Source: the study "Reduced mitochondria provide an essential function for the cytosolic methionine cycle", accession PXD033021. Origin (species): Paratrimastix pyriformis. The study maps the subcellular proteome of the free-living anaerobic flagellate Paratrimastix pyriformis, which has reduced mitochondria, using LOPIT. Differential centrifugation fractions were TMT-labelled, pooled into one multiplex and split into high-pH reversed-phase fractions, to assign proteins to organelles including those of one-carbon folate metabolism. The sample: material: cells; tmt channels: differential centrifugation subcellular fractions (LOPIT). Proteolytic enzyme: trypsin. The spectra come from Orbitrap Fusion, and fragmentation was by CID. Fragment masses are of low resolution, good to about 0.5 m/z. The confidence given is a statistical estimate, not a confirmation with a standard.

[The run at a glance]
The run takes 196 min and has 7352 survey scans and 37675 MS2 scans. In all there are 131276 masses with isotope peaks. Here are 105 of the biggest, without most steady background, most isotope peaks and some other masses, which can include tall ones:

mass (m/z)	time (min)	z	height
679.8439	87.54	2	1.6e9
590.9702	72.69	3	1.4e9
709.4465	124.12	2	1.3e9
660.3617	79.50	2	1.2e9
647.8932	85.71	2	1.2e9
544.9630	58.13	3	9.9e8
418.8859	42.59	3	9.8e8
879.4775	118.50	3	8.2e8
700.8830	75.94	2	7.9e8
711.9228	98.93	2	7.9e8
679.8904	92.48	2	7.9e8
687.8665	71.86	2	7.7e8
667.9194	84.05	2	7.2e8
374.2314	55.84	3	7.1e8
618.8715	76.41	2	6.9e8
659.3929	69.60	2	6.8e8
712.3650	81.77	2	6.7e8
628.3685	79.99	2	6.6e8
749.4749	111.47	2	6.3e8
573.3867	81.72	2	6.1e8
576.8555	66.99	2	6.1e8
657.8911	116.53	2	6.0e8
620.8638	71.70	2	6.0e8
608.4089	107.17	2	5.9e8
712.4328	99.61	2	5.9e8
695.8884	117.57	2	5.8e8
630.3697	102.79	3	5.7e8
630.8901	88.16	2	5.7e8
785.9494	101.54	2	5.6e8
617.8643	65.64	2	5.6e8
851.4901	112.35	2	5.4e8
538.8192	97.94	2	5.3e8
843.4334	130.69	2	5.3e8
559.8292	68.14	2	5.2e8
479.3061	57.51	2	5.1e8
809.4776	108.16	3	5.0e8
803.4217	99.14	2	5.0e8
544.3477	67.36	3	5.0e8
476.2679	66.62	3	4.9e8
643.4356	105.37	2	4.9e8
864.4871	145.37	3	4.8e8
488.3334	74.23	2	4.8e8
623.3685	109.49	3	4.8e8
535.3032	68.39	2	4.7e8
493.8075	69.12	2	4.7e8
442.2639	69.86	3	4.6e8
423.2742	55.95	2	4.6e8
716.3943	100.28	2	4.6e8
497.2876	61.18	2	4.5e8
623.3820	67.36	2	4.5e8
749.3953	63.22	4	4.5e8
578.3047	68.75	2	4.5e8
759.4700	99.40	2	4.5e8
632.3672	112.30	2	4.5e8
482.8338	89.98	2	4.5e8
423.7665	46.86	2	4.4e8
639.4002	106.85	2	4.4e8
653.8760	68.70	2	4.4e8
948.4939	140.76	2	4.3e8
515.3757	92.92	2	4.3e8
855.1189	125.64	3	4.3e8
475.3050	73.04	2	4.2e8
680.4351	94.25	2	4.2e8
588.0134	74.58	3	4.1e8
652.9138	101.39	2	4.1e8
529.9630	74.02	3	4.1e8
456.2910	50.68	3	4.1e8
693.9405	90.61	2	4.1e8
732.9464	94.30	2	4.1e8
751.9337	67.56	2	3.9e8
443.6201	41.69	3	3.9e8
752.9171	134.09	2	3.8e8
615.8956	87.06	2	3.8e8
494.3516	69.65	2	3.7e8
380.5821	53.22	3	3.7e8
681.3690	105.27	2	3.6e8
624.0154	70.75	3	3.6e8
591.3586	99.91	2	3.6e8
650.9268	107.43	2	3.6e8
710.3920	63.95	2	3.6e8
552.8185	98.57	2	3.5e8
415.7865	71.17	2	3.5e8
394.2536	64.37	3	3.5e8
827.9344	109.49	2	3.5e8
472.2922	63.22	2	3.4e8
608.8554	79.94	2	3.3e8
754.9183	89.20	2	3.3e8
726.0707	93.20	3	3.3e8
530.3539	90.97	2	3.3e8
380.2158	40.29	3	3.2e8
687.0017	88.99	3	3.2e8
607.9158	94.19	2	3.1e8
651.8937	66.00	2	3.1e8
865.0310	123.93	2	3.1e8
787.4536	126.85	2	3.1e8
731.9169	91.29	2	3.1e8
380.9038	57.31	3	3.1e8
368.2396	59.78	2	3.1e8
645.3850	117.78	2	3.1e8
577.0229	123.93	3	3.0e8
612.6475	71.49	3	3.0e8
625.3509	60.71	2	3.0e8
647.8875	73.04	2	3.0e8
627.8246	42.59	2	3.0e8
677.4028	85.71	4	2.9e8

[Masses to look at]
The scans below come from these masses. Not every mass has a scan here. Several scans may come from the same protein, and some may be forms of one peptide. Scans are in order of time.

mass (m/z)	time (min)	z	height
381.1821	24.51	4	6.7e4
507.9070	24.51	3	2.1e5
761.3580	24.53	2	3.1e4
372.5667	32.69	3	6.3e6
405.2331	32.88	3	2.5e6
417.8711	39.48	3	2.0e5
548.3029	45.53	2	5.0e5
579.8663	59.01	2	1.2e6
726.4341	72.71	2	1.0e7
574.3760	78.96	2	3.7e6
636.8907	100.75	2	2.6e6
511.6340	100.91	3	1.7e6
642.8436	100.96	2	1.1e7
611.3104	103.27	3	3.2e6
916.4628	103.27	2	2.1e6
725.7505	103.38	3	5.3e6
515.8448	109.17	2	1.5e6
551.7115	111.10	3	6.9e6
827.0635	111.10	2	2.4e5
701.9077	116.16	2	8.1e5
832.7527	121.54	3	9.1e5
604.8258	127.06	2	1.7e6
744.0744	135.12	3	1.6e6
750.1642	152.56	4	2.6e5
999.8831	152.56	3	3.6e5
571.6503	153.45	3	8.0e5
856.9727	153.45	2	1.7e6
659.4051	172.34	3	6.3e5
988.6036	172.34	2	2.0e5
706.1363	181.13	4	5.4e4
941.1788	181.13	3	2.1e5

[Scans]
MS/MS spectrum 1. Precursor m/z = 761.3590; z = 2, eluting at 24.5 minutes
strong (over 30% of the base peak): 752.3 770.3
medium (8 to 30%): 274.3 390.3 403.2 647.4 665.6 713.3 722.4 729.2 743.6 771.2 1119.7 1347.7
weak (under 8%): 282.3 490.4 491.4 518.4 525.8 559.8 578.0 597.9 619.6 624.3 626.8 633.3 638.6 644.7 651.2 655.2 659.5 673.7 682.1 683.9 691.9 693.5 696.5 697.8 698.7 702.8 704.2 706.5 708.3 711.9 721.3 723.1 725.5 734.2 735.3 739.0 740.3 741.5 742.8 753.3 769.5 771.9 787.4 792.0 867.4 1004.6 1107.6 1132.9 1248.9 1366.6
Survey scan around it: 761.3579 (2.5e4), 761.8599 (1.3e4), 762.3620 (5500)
Assigned peaks: 274.3 y2; 403.2 y3; 390.3 b1; 770.3 b4; 1119.7 b7; 1347.7 b9; 735.3 y6-NH3; 490.4 a2; 771.2 b4 isotope
Assignment: [TMT6plex]-C[Carbamidomethyl]QHDPHDEVR
Match confidence: 0.99
Protein: Coatomer subunit gamma (PAPYR_2264, A0ABQ8UPY7)

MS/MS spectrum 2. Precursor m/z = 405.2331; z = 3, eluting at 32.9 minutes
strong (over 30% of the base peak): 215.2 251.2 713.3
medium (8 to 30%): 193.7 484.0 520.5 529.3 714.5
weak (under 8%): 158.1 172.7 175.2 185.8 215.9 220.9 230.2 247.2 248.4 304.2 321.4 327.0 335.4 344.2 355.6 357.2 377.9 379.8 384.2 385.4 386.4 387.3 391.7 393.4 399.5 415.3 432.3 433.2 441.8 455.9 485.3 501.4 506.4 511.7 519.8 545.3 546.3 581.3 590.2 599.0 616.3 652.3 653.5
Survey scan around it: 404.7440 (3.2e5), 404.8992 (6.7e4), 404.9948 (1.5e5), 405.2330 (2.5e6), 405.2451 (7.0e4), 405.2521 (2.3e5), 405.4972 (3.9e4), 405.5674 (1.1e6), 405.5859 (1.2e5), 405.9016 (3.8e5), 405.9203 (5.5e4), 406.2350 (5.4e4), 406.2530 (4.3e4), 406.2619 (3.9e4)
Assigned peaks: 175.2 y1; 432.3 y3; 545.3 y4; 713.3 y6; 193.7 b1++; 251.2 b2++; 335.4 b4++; 391.7 b5++; 455.9 b6++; 520.5 b7++; 581.3 b3-NH3; 399.5 prec-H2O+++; 433.2 y3 isotope; 546.3 y4 isotope; 714.5 y6 isotope
Assignment: [TMT6plex]-RDPALQER
Match confidence: 0.99
Protein: Nuclear pore protein (PAPYR_2077, A0ABQ8UST2)

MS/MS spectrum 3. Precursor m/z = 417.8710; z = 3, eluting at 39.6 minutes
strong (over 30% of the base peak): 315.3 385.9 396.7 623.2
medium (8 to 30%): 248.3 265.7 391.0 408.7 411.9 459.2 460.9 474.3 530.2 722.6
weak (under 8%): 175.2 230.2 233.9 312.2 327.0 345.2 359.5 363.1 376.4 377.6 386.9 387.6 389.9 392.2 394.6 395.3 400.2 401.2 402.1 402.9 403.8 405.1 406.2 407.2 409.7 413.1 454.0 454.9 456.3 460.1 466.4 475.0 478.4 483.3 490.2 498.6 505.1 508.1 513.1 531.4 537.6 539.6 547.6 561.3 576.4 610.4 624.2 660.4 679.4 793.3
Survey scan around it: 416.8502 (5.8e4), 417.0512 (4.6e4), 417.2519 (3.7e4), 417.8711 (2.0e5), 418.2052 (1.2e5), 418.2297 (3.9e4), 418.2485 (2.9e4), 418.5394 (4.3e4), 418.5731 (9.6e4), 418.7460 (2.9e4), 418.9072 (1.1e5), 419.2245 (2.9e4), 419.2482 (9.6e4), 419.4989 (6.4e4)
Assigned peaks: 175.2 y1; 312.2 y2; 459.2 y3; 530.2 y4; 265.7 y4++; 315.3 y5++; 345.2 b1; 623.2 b3; 722.6 b4; 793.3 b5; 411.9 prec-H2O+++; 460.1 y3 isotope; 624.2 b3 isotope
Assignment: [TMT6plex]-DYDVAM[Oxidation]HR
Match confidence: 0.99
Protein: Regulatory protein SIR2 homolog 7 (PAPYR_378, A0ABQ8UVK0)

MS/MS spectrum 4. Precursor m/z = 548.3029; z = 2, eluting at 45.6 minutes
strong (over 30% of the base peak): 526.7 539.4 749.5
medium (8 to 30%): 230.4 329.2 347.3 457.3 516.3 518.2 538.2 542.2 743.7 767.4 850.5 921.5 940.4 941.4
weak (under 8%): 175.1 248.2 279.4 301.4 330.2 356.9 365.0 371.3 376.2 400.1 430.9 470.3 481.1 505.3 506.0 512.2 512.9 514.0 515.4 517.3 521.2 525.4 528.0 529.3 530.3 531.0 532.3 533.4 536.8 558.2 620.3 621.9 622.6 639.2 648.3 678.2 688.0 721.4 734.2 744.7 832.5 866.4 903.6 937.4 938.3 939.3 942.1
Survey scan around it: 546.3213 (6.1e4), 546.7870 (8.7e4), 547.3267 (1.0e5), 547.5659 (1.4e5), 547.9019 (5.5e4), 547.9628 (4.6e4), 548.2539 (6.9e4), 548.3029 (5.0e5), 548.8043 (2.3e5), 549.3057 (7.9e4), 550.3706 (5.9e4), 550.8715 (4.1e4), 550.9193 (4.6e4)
Assigned peaks: 175.1 y1; 347.3 y3; 767.4 y6; 329.2 b1; 457.3 b2; 620.3 b3; 749.5 b4; 850.5 b5; 921.5 b6; 832.5 b5-H2O; 721.4 a4; 539.4 prec-H2O++
Assignment: [TMT6plex]-VQYETAR
Match confidence: 0.99
Protein: Coatomer subunit gamma (PAPYR_2264, A0ABQ8UPY7)

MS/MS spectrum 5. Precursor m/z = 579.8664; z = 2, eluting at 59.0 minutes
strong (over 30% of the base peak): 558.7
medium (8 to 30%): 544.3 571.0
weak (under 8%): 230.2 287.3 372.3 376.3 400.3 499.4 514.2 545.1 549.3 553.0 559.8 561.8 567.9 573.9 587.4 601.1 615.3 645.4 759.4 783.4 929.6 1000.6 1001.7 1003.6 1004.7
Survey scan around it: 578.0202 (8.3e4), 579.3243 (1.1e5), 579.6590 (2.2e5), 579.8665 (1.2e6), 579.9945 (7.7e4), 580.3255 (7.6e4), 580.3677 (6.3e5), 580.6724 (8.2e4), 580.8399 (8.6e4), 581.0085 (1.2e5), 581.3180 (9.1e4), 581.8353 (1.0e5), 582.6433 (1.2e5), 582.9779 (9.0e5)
Assigned peaks: 376.3 y1; 544.3 y3; 645.4 y4; 759.4 y5; 400.3 b2; 514.2 b3; 615.3 b4; 783.4 b6; 587.4 a4; 571.0 prec-H2O++
Assignment: [TMT6plex]-GLNTPAK[TMT6plex]
Match confidence: 0.80
Competing matches: anything else, probability 0.20
Protein: Uncharacterized protein (PAPYR_10186, A0ABQ8U6J9), if the peptide is right

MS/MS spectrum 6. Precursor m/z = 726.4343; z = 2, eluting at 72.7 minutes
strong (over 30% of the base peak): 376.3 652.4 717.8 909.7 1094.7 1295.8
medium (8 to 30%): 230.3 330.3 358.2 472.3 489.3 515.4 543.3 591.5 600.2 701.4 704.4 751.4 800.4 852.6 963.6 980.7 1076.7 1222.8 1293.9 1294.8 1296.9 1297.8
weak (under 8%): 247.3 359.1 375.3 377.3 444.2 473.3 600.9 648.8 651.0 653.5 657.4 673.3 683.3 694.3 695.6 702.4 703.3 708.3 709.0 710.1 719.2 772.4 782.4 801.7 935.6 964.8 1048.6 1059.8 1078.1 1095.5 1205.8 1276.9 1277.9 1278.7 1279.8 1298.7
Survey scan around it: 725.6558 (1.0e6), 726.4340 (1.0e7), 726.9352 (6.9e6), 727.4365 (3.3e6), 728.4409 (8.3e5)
Assigned peaks: 376.3 y1; 489.3 y2; 652.4 y3; 751.4 y4; 852.6 y5; 909.7 y6; 980.7 y7; 1094.7 y8; 358.2 b1; 472.3 b2; 543.3 b3; 600.2 b4; 701.4 b5; 800.4 b6; 963.6 b7; 683.3 b5-H2O; 782.4 b6-H2O; 1059.8 b8-NH3; 330.3 a1; 444.2 a2; 515.4 a3; 673.3 a5; 772.4 a6; 1048.6 a8; 1076.7 b8 or y8-H2O; 717.8 prec-H2O++; 359.1 b1 isotope; 377.3 y1 isotope; 473.3 b2 isotope; 653.5 y3 isotope; 702.4 b5 isotope; 1095.5 y8 isotope
Assignment: [TMT6plex]-QNAGTVYLK[TMT6plex]
Match confidence: 0.99
Protein: Ubiquitin-fold modifier 1 (PAPYR_5996, A0ABQ8ULT7)

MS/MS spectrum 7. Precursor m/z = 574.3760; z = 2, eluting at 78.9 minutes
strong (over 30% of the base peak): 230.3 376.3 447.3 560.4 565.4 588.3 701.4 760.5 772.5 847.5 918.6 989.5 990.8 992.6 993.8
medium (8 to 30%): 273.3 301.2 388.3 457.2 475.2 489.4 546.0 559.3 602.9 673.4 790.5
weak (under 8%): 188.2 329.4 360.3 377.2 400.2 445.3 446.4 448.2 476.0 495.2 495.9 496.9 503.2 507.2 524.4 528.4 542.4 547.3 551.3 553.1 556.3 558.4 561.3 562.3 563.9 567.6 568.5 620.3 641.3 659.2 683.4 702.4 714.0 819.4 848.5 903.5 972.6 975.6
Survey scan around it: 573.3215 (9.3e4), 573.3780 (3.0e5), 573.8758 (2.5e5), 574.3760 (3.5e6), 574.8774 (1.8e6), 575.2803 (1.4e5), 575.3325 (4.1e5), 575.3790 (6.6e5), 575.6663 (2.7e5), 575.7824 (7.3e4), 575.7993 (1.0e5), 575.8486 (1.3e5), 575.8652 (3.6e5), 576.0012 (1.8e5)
Assigned peaks: 376.3 y1; 447.3 y2; 560.4 y3; 673.4 y4; 760.5 y5; 847.5 y6; 301.2 b1; 388.3 b2; 475.2 b3; 588.3 b4; 701.4 b5; 772.5 b6; 542.4 y3-H2O; 457.2 b3-H2O; 683.4 b5-H2O; 273.3 a1; 360.3 a2; 565.4 prec-H2O++; 377.2 y1 isotope; 448.2 y2 isotope; 561.3 y3 isotope; 702.4 b5 isotope; 848.5 y6 isotope
Assignment: [TMT6plex]-ASSLLAK[TMT6plex]
Match confidence: 0.90
Competing matches: [TMT6plex]-ASSLIAK[TMT6plex], probability 0.05
Protein: Nuclear pore protein (PAPYR_2077, A0ABQ8UST2)

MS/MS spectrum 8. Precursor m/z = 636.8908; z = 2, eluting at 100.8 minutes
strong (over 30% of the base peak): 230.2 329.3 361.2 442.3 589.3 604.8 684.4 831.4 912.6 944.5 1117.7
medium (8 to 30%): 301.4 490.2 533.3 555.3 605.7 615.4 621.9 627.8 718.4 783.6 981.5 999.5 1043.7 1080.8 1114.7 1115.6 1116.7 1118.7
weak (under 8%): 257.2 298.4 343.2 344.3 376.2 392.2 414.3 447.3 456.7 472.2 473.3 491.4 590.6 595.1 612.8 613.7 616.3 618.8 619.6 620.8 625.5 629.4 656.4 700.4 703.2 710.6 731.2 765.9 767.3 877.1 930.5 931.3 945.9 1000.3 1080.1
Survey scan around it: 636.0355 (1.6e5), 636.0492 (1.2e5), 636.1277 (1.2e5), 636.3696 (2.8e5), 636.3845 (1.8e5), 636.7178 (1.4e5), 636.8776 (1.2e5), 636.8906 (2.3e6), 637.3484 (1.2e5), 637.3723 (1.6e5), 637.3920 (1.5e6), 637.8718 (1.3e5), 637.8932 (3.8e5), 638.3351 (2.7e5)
Assigned peaks: 361.2 y3; 490.2 y4; 589.3 y5; 718.4 y6; 831.4 y7; 944.5 y8; 329.3 b1; 442.3 b2; 555.3 b3; 684.4 b4; 783.6 b5; 912.6 b6; 999.5 b7; 257.2 y2-NH3; 343.2 y3-H2O; 472.2 y4-H2O; 700.4 y6-H2O; 981.5 b7-H2O; 1080.8 b8-H2O; 301.4 a1; 414.3 a2; 627.8 prec-H2O++
Assignment: [TMT6plex]-VILEVESVR
Match confidence: 0.99
Protein: Coatomer subunit gamma (PAPYR_2264, A0ABQ8UPY7)

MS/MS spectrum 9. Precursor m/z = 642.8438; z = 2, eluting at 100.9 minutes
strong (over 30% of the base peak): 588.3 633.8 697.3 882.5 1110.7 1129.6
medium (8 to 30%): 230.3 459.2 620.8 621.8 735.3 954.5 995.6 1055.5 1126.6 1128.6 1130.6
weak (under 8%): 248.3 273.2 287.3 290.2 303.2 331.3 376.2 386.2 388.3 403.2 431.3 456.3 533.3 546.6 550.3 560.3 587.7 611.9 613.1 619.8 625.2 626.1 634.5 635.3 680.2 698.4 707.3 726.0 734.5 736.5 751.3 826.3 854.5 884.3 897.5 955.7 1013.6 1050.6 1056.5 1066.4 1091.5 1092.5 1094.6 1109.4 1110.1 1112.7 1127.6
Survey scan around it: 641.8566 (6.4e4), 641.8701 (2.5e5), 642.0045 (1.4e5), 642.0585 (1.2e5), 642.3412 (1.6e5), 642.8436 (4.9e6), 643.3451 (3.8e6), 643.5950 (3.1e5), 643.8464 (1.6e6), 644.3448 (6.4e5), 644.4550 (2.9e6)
Assigned peaks: 290.2 y2; 403.2 y3; 550.3 y4; 697.3 y5; 826.3 y6; 897.5 y7; 954.5 y8; 331.3 b1; 388.3 b2; 459.2 b3; 588.3 b4; 735.3 b5; 882.5 b6; 995.6 b7; 1110.7 b8; 386.2 y3-NH3; 533.3 y4-NH3; 1092.5 b8-H2O; 303.2 a1; 431.3 a3; 560.3 a4; 854.5 a6; 633.8 prec-H2O++; 698.4 y5 isotope
Assignment: [TMT6plex]-TGAEFFLDR
Match confidence: 0.99
Protein: Coatomer subunit gamma (PAPYR_2264, A0ABQ8UPY7)

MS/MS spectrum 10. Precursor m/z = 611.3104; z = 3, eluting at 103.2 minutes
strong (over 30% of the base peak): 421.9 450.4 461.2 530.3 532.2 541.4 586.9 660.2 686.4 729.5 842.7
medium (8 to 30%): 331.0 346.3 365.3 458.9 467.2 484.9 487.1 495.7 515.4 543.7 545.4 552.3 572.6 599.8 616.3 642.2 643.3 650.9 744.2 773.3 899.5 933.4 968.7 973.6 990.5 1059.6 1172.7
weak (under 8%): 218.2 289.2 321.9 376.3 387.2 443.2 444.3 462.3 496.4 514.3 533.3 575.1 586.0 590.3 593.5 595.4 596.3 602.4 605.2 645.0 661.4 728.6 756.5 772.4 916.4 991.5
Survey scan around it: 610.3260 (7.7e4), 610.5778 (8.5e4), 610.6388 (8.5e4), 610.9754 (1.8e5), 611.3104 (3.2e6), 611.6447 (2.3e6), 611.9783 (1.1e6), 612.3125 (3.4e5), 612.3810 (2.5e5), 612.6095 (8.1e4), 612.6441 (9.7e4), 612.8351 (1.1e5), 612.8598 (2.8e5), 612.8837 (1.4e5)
Assigned peaks: 289.2 y2; 346.3 y3; 461.2 y4; 532.2 y5; 660.2 y6; 773.3 y7; 387.2 y7++; 933.4 y8; 467.2 y8++; 990.5 y9; 495.7 y9++; 552.3 y10++; 545.4 b3; 616.3 b4; 729.5 b5; 365.3 b5++; 842.7 b6; 421.9 b6++; 899.5 b7; 450.4 b7++; 1059.6 b8; 530.3 b8++; 1172.7 b9; 586.9 b9++; 650.9 b10++; 686.4 b11++; 744.2 b12++; 772.4 b13++; 443.2 y4-H2O; 444.3 y4-NH3; 514.3 y5-H2O; 643.3 y6-NH3; 756.5 y7-NH3; 916.4 y8-NH3; 599.8 y11-H2O++; 642.2 y6-H2O or b10-H2O++; 462.3 y4 isotope; 533.3 y5 isotope; 661.4 y6 isotope; 991.5 y9 isotope
Assignment: [TMT6plex]-EADALLGC[Carbamidomethyl]IQADGNR
Match confidence: 0.99
Protein: Nuclear pore protein (PAPYR_2077, A0ABQ8UST2)

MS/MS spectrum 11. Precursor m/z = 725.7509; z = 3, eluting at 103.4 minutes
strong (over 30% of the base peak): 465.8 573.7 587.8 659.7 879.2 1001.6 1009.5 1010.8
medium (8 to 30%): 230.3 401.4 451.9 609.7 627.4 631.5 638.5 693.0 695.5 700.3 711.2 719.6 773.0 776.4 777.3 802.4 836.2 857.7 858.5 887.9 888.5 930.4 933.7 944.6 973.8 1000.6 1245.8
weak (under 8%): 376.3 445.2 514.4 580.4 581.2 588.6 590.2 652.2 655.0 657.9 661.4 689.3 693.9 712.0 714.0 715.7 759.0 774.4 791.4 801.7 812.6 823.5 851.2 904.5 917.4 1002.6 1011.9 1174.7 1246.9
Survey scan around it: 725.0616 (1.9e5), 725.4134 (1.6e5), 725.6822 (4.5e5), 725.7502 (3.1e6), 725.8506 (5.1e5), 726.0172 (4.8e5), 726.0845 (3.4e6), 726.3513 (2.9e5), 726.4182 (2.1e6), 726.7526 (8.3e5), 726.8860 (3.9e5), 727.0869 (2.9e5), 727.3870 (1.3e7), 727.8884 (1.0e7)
Assigned peaks: 401.4 y3; 631.5 y5; 791.4 y6; 904.5 y7; 1245.8 y10; 802.4 y11++; 930.4 y13++; 445.2 b2; 573.7 b3; 465.8 b4++; 514.4 b5++; 1174.7 b6; 587.8 b6++; 693.0 b8++; 773.0 b9++; 823.5 b10++; 887.9 b11++; 944.6 b12++; 774.4 y6-NH3; 1010.8 b5-NH3; 627.4 b7-H2O++; 879.2 b11-H2O++; 1001.6 y8 or b13++; 1011.9 b5-NH3 isotope; 1246.9 y10 isotope
Assignment: [TMT6plex]-SQQK[TMT6plex]PFPLC[Carbamidomethyl]TELLR
Match confidence: 0.99
Protein: Nuclear pore protein (PAPYR_2077, A0ABQ8UST2)

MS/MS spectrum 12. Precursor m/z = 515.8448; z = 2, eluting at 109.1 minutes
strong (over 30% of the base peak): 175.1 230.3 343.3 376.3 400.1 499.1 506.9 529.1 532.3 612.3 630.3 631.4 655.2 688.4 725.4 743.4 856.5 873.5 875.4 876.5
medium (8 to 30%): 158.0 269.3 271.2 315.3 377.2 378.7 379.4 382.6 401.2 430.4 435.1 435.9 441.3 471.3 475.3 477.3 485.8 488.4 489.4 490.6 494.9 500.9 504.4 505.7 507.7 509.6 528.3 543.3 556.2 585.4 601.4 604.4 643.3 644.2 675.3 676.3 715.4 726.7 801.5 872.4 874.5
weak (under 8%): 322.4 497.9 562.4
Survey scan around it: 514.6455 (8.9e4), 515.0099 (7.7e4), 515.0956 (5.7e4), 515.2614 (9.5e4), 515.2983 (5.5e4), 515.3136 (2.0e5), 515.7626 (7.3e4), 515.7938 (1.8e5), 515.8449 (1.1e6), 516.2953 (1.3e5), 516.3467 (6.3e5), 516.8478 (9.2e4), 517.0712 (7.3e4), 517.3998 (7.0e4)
Assigned peaks: 175.1 y1; 401.2 y3; 488.4 y4; 601.4 y5; 688.4 y6; 343.3 b1; 430.4 b2; 543.3 b3; 630.3 b4; 743.4 b5; 856.5 b6; 158.0 y1-NH3; 725.4 b5-H2O; 715.4 a5; 506.9 prec-H2O++
Assignment: [TMT6plex]-ISLSILR
Match confidence: 0.90
Protein: Zinc finger protein (PAPYR_8633, A0ABQ8UA48)

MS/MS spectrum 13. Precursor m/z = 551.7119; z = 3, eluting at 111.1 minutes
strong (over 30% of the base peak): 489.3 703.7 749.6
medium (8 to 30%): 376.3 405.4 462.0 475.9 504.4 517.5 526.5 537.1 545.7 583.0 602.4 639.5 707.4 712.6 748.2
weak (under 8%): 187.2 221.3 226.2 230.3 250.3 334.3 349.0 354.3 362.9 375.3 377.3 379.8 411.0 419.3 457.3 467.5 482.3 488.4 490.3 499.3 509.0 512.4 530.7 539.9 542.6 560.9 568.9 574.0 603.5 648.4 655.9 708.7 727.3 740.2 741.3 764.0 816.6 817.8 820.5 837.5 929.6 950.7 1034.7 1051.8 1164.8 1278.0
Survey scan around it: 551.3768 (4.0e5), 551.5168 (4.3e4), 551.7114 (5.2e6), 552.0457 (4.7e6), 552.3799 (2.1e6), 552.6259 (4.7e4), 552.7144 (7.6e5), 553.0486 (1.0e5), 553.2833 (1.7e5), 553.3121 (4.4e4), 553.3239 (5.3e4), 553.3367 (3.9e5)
Assigned peaks: 376.3 y1; 489.3 y2; 602.4 y3; 703.7 y4; 816.6 y5; 929.6 y6; 499.3 b2; 362.9 b4++; 837.5 b5; 419.3 b5++; 950.7 b6; 475.9 b6++; 1051.8 b7; 526.5 b7++; 1164.8 b8; 583.0 b8++; 639.5 b9++; 568.9 y8-H2O++; 482.3 b2-NH3; 707.4 b4-NH3; 820.5 b5-NH3; 517.5 b7-H2O++; 574.0 b8-H2O++; 545.7 prec-H2O+++; 377.3 y1 isotope; 490.3 y2 isotope; 603.5 y3 isotope
Assignment: [TMT6plex]-LRPQILTILK[TMT6plex]
Match confidence: 0.99
Protein: Coatomer subunit gamma (PAPYR_2264, A0ABQ8UPY7)

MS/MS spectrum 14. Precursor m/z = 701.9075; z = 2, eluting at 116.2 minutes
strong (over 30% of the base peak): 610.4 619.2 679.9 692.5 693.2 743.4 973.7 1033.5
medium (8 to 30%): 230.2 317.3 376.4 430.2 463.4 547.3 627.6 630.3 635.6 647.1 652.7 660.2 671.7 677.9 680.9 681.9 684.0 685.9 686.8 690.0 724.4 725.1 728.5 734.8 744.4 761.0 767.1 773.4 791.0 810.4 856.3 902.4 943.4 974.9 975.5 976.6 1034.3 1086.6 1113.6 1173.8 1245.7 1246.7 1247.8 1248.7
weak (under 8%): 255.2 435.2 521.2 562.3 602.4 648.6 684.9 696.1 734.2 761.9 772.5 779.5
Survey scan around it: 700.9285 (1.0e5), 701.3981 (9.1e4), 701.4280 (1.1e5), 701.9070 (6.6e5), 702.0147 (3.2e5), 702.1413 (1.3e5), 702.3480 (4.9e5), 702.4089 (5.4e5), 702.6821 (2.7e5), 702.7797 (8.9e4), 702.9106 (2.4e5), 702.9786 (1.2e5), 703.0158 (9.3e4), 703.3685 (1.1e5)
Assigned peaks: 547.3 y5; 660.2 y6; 773.4 y7; 902.4 y8; 973.7 y9; 1086.6 y10; 317.3 b1; 430.2 b2; 630.3 b4; 743.4 b5; 856.3 b6; 943.4 b7; 255.2 y2-NH3; 1113.6 b9-H2O; 602.4 a4; 692.5 prec-H2O++; 744.4 b5 isotope
Assignment: [TMT6plex]-SLAELLSSTPR
Match confidence: 0.99
Protein: Regulatory protein SIR2 homolog 7 (PAPYR_378, A0ABQ8UVK0)

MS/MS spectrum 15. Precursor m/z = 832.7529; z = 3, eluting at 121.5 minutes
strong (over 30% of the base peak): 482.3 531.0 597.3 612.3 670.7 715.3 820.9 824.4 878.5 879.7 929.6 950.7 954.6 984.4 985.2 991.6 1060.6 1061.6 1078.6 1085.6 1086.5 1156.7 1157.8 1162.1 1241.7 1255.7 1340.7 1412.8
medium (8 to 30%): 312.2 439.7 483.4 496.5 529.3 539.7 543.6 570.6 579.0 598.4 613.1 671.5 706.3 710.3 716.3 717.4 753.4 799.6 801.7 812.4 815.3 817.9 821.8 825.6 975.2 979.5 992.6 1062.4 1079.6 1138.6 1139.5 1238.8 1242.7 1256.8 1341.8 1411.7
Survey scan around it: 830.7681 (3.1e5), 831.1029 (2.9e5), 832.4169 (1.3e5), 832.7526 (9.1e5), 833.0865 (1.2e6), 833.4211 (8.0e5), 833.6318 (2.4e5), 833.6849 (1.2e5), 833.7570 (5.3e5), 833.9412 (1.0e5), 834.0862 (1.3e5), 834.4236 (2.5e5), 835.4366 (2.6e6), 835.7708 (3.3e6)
Assigned peaks: 312.2 y2; 482.3 y4; 597.3 y5; 824.4 y7; 1085.6 y9; 543.6 y9++; 1156.7 y10; 579.0 y10++; 1255.7 y11; 753.4 y13++; 529.3 b3; 878.5 b6; 439.7 b6++; 991.6 b7; 496.5 b7++; 1078.6 b8; 1241.7 b9; 1340.7 b10; 1411.7 b11; 706.3 b11++; 950.7 b15++; 1138.6 y10-H2O; 1139.5 y10-NH3; 1060.6 b8-H2O; 710.3 y6 or y12++; 984.4 y8 or y17++; 483.4 y4 isotope; 598.4 y5 isotope; 825.6 y7 isotope; 879.7 b6 isotope; 992.6 b7 isotope; 1061.6 b8-H2O isotope; 1079.6 b8 isotope; 1086.5 y9 isotope; 1157.8 y10 isotope; 1242.7 b9 isotope; 1256.8 y11 isotope; 1341.8 b10 isotope
Assignment: [TMT6plex]-LADEGYLSYVATC[Carbamidomethyl]NIDGLHR
Match confidence: 0.99
Protein: Regulatory protein SIR2 homolog 7 (PAPYR_378, A0ABQ8UVK0)

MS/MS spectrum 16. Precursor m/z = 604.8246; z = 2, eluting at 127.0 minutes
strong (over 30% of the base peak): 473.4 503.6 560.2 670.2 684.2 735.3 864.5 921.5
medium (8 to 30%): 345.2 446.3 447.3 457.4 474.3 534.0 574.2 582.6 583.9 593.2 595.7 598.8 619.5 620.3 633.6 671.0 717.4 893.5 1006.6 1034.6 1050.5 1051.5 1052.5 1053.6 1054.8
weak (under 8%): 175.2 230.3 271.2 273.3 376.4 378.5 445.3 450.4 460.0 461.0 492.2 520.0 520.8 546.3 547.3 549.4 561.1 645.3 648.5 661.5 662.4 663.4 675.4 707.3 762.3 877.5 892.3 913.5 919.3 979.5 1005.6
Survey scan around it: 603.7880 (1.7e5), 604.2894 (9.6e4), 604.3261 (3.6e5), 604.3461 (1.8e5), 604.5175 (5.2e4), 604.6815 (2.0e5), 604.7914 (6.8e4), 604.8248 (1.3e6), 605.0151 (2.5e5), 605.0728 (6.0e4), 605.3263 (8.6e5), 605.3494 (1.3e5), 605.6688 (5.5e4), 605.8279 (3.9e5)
Assigned peaks: 175.2 y1; 864.5 y6; 345.2 b1; 492.2 b2; 549.4 b3; 735.3 b4; 921.5 b5; 1034.6 b6; 271.2 y2-NH3; 893.5 a5; 1006.6 a6; 474.3 y3 or b2-H2O; 717.4 y5 or b4-H2O; 595.7 prec-H2O++
Assignment: [TMT6plex]-DFGWWIR
Match confidence: 0.80
Competing matches: anything else, probability 0.20
Protein: Zinc finger protein (PAPYR_8633, A0ABQ8UA48), if the peptide is right

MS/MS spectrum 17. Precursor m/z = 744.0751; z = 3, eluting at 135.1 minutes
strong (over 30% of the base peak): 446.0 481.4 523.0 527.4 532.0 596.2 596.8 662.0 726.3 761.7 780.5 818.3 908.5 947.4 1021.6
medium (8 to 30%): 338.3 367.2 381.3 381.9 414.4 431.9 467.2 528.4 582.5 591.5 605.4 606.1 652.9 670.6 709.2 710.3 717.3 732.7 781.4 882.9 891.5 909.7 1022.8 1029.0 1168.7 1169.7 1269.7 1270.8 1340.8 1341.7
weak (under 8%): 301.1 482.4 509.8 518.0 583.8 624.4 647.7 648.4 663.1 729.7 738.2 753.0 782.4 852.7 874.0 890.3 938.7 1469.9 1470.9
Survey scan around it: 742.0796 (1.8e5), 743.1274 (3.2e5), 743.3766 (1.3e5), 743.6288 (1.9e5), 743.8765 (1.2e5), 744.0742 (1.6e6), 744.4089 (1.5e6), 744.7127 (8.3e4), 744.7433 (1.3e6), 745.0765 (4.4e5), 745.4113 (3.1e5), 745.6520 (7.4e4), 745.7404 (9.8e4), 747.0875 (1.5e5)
Assigned peaks: 338.3 y2; 467.2 y3; 596.2 y4; 780.5 y6; 908.5 y7; 1021.6 y8; 1168.7 y9; 1269.7 y10; 1340.8 y11; 1469.9 y12; 852.7 y14++; 301.1 b1; 414.4 b2; 527.4 b3; 624.4 b4; 381.3 b5++; 446.0 b6++; 481.4 b7++; 532.0 b8++; 605.4 b9++; 662.0 b10++; 726.3 b11++; 761.7 b12++; 818.3 b13++; 882.9 b14++; 947.4 b15++; 1029.0 b16++; 891.5 y7-NH3; 523.0 b8-H2O++; 652.9 b10-H2O++; 738.2 prec-H2O+++; 528.4 b3 isotope; 781.4 y6 isotope; 909.7 y7 isotope; 1022.8 y8 isotope; 1169.7 y9 isotope; 1270.8 y10 isotope; 1341.7 y11 isotope; 1470.9 y12 isotope
Assignment: [TMT6plex]-ALLPHEATFLQALEEYR
Match confidence: 0.99
Protein: Nuclear pore protein (PAPYR_2077, A0ABQ8UST2)

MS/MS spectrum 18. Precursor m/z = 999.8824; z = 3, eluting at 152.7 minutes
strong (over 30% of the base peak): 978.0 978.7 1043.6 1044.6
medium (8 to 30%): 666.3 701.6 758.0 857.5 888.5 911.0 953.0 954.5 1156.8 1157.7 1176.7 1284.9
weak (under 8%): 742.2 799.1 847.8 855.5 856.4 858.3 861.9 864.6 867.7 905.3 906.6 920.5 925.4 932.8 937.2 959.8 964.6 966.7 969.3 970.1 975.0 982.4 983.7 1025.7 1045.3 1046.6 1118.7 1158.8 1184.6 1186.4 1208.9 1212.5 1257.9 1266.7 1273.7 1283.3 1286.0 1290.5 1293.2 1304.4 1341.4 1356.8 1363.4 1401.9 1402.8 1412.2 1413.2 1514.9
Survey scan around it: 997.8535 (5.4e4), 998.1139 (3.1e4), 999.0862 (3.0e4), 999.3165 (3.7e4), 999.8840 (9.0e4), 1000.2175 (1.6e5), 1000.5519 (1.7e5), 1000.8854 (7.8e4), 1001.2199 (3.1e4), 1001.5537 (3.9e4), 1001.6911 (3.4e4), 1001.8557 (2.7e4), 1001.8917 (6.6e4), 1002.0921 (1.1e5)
Assigned peaks: 1043.6 y10; 1156.8 y11; 1284.9 y12; 799.1 y15++; 855.5 b6; 954.5 b7; 1273.7 b10; 666.3 b11++; 1401.9 b12; 701.6 b12++; 1514.9 b13; 758.0 b13++; 857.5 b15++; 978.0 b17++; 1025.7 y10-H2O; 1044.6 y10 isotope; 1157.7 y11 isotope; 1286.0 y12 isotope; 1402.8 b12 isotope
Assignment: [TMT6plex]-NQAQALVTFAGAIQAQLPGDTSAQLVR
Match confidence: 0.90
Protein: Nuclear pore protein (PAPYR_2077, A0ABQ8UST2)

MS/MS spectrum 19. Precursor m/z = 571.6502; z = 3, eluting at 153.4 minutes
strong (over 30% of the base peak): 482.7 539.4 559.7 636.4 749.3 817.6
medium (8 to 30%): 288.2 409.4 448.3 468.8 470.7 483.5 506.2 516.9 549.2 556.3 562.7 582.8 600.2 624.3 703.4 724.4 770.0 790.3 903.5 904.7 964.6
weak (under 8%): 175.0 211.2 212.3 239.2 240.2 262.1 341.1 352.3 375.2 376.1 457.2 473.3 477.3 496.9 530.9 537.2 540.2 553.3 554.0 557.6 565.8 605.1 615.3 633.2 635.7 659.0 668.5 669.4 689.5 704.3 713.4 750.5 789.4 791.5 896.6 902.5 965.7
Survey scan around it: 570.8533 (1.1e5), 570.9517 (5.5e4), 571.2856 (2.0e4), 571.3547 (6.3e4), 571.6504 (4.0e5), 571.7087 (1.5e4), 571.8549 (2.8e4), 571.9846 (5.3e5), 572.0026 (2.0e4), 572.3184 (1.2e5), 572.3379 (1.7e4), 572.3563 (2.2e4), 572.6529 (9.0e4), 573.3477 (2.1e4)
Assigned peaks: 175.0 y1; 288.2 y2; 448.3 y3; 549.2 y4; 636.4 y5; 749.3 y6; 375.2 y6++; 896.6 y7; 506.2 y8++; 556.3 b4; 703.4 b5; 817.6 b6; 409.4 b6++; 964.6 b7; 482.7 b7++; 539.4 b8++; 582.8 b9++; 713.4 b11++; 770.0 b12++; 624.3 b10-H2O++; 750.5 y6 isotope; 965.7 b7 isotope
Assignment: [TMT6plex]-VGAVFNFLSTC[Carbamidomethyl]LR
Match confidence: 0.99
Protein: Coatomer subunit gamma (PAPYR_2264, A0ABQ8UPY7)

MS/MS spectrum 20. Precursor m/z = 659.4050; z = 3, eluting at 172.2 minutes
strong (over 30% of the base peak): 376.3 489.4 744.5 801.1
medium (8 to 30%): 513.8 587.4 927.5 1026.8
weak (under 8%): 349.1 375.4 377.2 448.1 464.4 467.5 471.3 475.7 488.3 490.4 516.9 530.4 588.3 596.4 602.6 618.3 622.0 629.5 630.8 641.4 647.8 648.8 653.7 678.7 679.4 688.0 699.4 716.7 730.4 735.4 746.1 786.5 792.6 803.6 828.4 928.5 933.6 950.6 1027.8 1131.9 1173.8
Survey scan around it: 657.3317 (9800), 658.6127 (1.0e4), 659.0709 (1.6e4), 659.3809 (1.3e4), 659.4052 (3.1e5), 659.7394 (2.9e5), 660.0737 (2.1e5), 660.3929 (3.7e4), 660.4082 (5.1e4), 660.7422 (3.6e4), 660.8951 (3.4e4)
Assigned peaks: 376.3 y1; 489.4 y2; 602.6 y3; 716.7 y4; 803.6 y5; 950.6 y6; 471.3 b3; 828.4 b6; 927.5 b7; 464.4 b7++; 1026.8 b8; 513.8 b8++; 587.4 b9++; 688.0 b11++; 744.5 b12++; 801.1 b13++; 786.5 y5-NH3; 622.0 b10-H2O++; 377.2 y1 isotope; 490.4 y2 isotope; 928.5 b7 isotope; 1027.8 b8 isotope
Assignment: [TMT6plex]-PGSFPLVVFSNLLK[TMT6plex]
Match confidence: 0.99
Protein: Coatomer subunit gamma (PAPYR_2264, A0ABQ8UPY7)

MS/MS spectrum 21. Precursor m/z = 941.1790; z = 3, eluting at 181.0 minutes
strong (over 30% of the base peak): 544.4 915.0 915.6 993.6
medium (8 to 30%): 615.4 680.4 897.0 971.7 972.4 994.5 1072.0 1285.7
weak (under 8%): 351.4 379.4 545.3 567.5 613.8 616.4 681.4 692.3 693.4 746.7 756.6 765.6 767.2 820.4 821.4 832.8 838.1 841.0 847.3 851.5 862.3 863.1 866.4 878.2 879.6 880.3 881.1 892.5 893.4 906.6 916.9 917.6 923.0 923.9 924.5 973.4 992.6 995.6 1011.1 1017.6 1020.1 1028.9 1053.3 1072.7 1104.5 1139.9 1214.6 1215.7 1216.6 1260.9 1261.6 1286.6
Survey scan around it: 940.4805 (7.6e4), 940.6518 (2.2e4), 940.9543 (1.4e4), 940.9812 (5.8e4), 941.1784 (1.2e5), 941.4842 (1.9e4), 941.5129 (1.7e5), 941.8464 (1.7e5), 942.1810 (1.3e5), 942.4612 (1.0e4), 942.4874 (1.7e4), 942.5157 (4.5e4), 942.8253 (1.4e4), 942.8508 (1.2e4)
Assigned peaks: 544.4 y3; 615.4 y4; 892.5 y6; 915.0 y16++; 971.7 y17++; 1072.0 y19++; 1260.9 y23++; 680.4 b6; 993.6 b9; 545.3 y3 isotope; 616.4 y4 isotope; 681.4 b6 isotope; 893.4 y6 isotope; 994.5 b9 isotope
Assignment: [Acetyl]-MQPPAISLLPPPAVASSMVNYAPAK[TMT6plex]
Match confidence: 0.90
Protein: Uncharacterized protein (PAPYR_3236, A0ABQ8UST7)

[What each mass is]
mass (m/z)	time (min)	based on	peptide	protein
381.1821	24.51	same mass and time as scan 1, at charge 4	[TMT6plex]-C[Carbamidomethyl]QHDPHDEVR	Coatomer subunit gamma (A0ABQ8UPY7)
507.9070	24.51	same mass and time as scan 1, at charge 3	[TMT6plex]-C[Carbamidomethyl]QHDPHDEVR	Coatomer subunit gamma (A0ABQ8UPY7)
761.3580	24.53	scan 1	[TMT6plex]-C[Carbamidomethyl]QHDPHDEVR	Coatomer subunit gamma (A0ABQ8UPY7)
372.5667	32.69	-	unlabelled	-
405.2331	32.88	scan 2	[TMT6plex]-RDPALQER	Nuclear pore protein (A0ABQ8UST2)
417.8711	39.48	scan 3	[TMT6plex]-DYDVAM[Oxidation]HR	Regulatory protein SIR2 homolog 7 (A0ABQ8UVK0)
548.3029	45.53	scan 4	[TMT6plex]-VQYETAR	Coatomer subunit gamma (A0ABQ8UPY7)
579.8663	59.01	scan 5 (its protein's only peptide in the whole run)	[TMT6plex]-GLNTPAK[TMT6plex] (uncertain)	Uncharacterized protein (A0ABQ8U6J9), if the peptide is right (rests on one peptide)
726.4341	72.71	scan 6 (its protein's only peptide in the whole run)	[TMT6plex]-QNAGTVYLK[TMT6plex]	Ubiquitin-fold modifier 1 (A0ABQ8ULT7) (rests on one peptide)
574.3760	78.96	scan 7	[TMT6plex]-ASSLLAK[TMT6plex]	Nuclear pore protein (A0ABQ8UST2)
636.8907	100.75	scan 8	[TMT6plex]-VILEVESVR	Coatomer subunit gamma (A0ABQ8UPY7)
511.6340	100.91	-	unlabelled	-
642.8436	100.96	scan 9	[TMT6plex]-TGAEFFLDR	Coatomer subunit gamma (A0ABQ8UPY7)
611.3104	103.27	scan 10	[TMT6plex]-EADALLGC[Carbamidomethyl]IQADGNR	Nuclear pore protein (A0ABQ8UST2)
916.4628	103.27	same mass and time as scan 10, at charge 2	[TMT6plex]-EADALLGC[Carbamidomethyl]IQADGNR	Nuclear pore protein (A0ABQ8UST2)
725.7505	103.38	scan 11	[TMT6plex]-SQQK[TMT6plex]PFPLC[Carbamidomethyl]TELLR	Nuclear pore protein (A0ABQ8UST2)
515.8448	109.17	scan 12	[TMT6plex]-ISLSILR	Zinc finger protein (A0ABQ8UA48)
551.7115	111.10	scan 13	[TMT6plex]-LRPQILTILK[TMT6plex]	Coatomer subunit gamma (A0ABQ8UPY7)
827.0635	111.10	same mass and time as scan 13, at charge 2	[TMT6plex]-LRPQILTILK[TMT6plex]	Coatomer subunit gamma (A0ABQ8UPY7)
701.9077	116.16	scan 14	[TMT6plex]-SLAELLSSTPR	Regulatory protein SIR2 homolog 7 (A0ABQ8UVK0)
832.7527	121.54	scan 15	[TMT6plex]-LADEGYLSYVATC[Carbamidomethyl]NIDGLHR	Regulatory protein SIR2 homolog 7 (A0ABQ8UVK0)
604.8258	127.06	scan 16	[TMT6plex]-DFGWWIR (uncertain)	Zinc finger protein (A0ABQ8UA48), if the peptide is right
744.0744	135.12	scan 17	[TMT6plex]-ALLPHEATFLQALEEYR	Nuclear pore protein (A0ABQ8UST2)
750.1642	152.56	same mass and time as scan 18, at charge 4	[TMT6plex]-NQAQALVTFAGAIQAQLPGDTSAQLVR	Nuclear pore protein (A0ABQ8UST2)
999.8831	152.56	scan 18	[TMT6plex]-NQAQALVTFAGAIQAQLPGDTSAQLVR	Nuclear pore protein (A0ABQ8UST2)
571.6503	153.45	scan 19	[TMT6plex]-VGAVFNFLSTC[Carbamidomethyl]LR	Coatomer subunit gamma (A0ABQ8UPY7)
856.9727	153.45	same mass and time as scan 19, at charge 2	[TMT6plex]-VGAVFNFLSTC[Carbamidomethyl]LR	Coatomer subunit gamma (A0ABQ8UPY7)
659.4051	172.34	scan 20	[TMT6plex]-PGSFPLVVFSNLLK[TMT6plex]	Coatomer subunit gamma (A0ABQ8UPY7)
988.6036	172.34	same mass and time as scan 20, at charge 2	[TMT6plex]-PGSFPLVVFSNLLK[TMT6plex]	Coatomer subunit gamma (A0ABQ8UPY7)
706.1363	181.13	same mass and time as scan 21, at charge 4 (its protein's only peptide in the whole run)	[Acetyl]-MQPPAISLLPPPAVASSMVNYAPAK[TMT6plex]	Uncharacterized protein (A0ABQ8UST7) (rests on one peptide)
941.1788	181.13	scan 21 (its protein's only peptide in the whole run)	[Acetyl]-MQPPAISLLPPPAVASSMVNYAPAK[TMT6plex]	Uncharacterized protein (A0ABQ8UST7) (rests on one peptide)

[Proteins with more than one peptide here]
- Scans 1, 4, 8, 9, 13, 19 and 20: 7 peptides of Coatomer subunit gamma (PAPYR_2264, A0ABQ8UPY7). These scans cover residues 346-352, 429-437, 472-484, 589-597, 614-623, 625-634 and 864-877 of its 1022 residues.
- Scans 2, 7, 10, 11, 17 and 18: 6 peptides of Nuclear pore protein (PAPYR_2077, A0ABQ8UST2). These scans cover residues 54-60, 182-195, 227-234, 287-303, 509-523 and 716-742 of its 748 residues.
- Scans 3, 14 and 15: 3 peptides of Regulatory protein SIR2 homolog 7 (PAPYR_378, A0ABQ8UVK0). These scans cover residues 15-25, 80-99 and 130-137 of its 377 residues.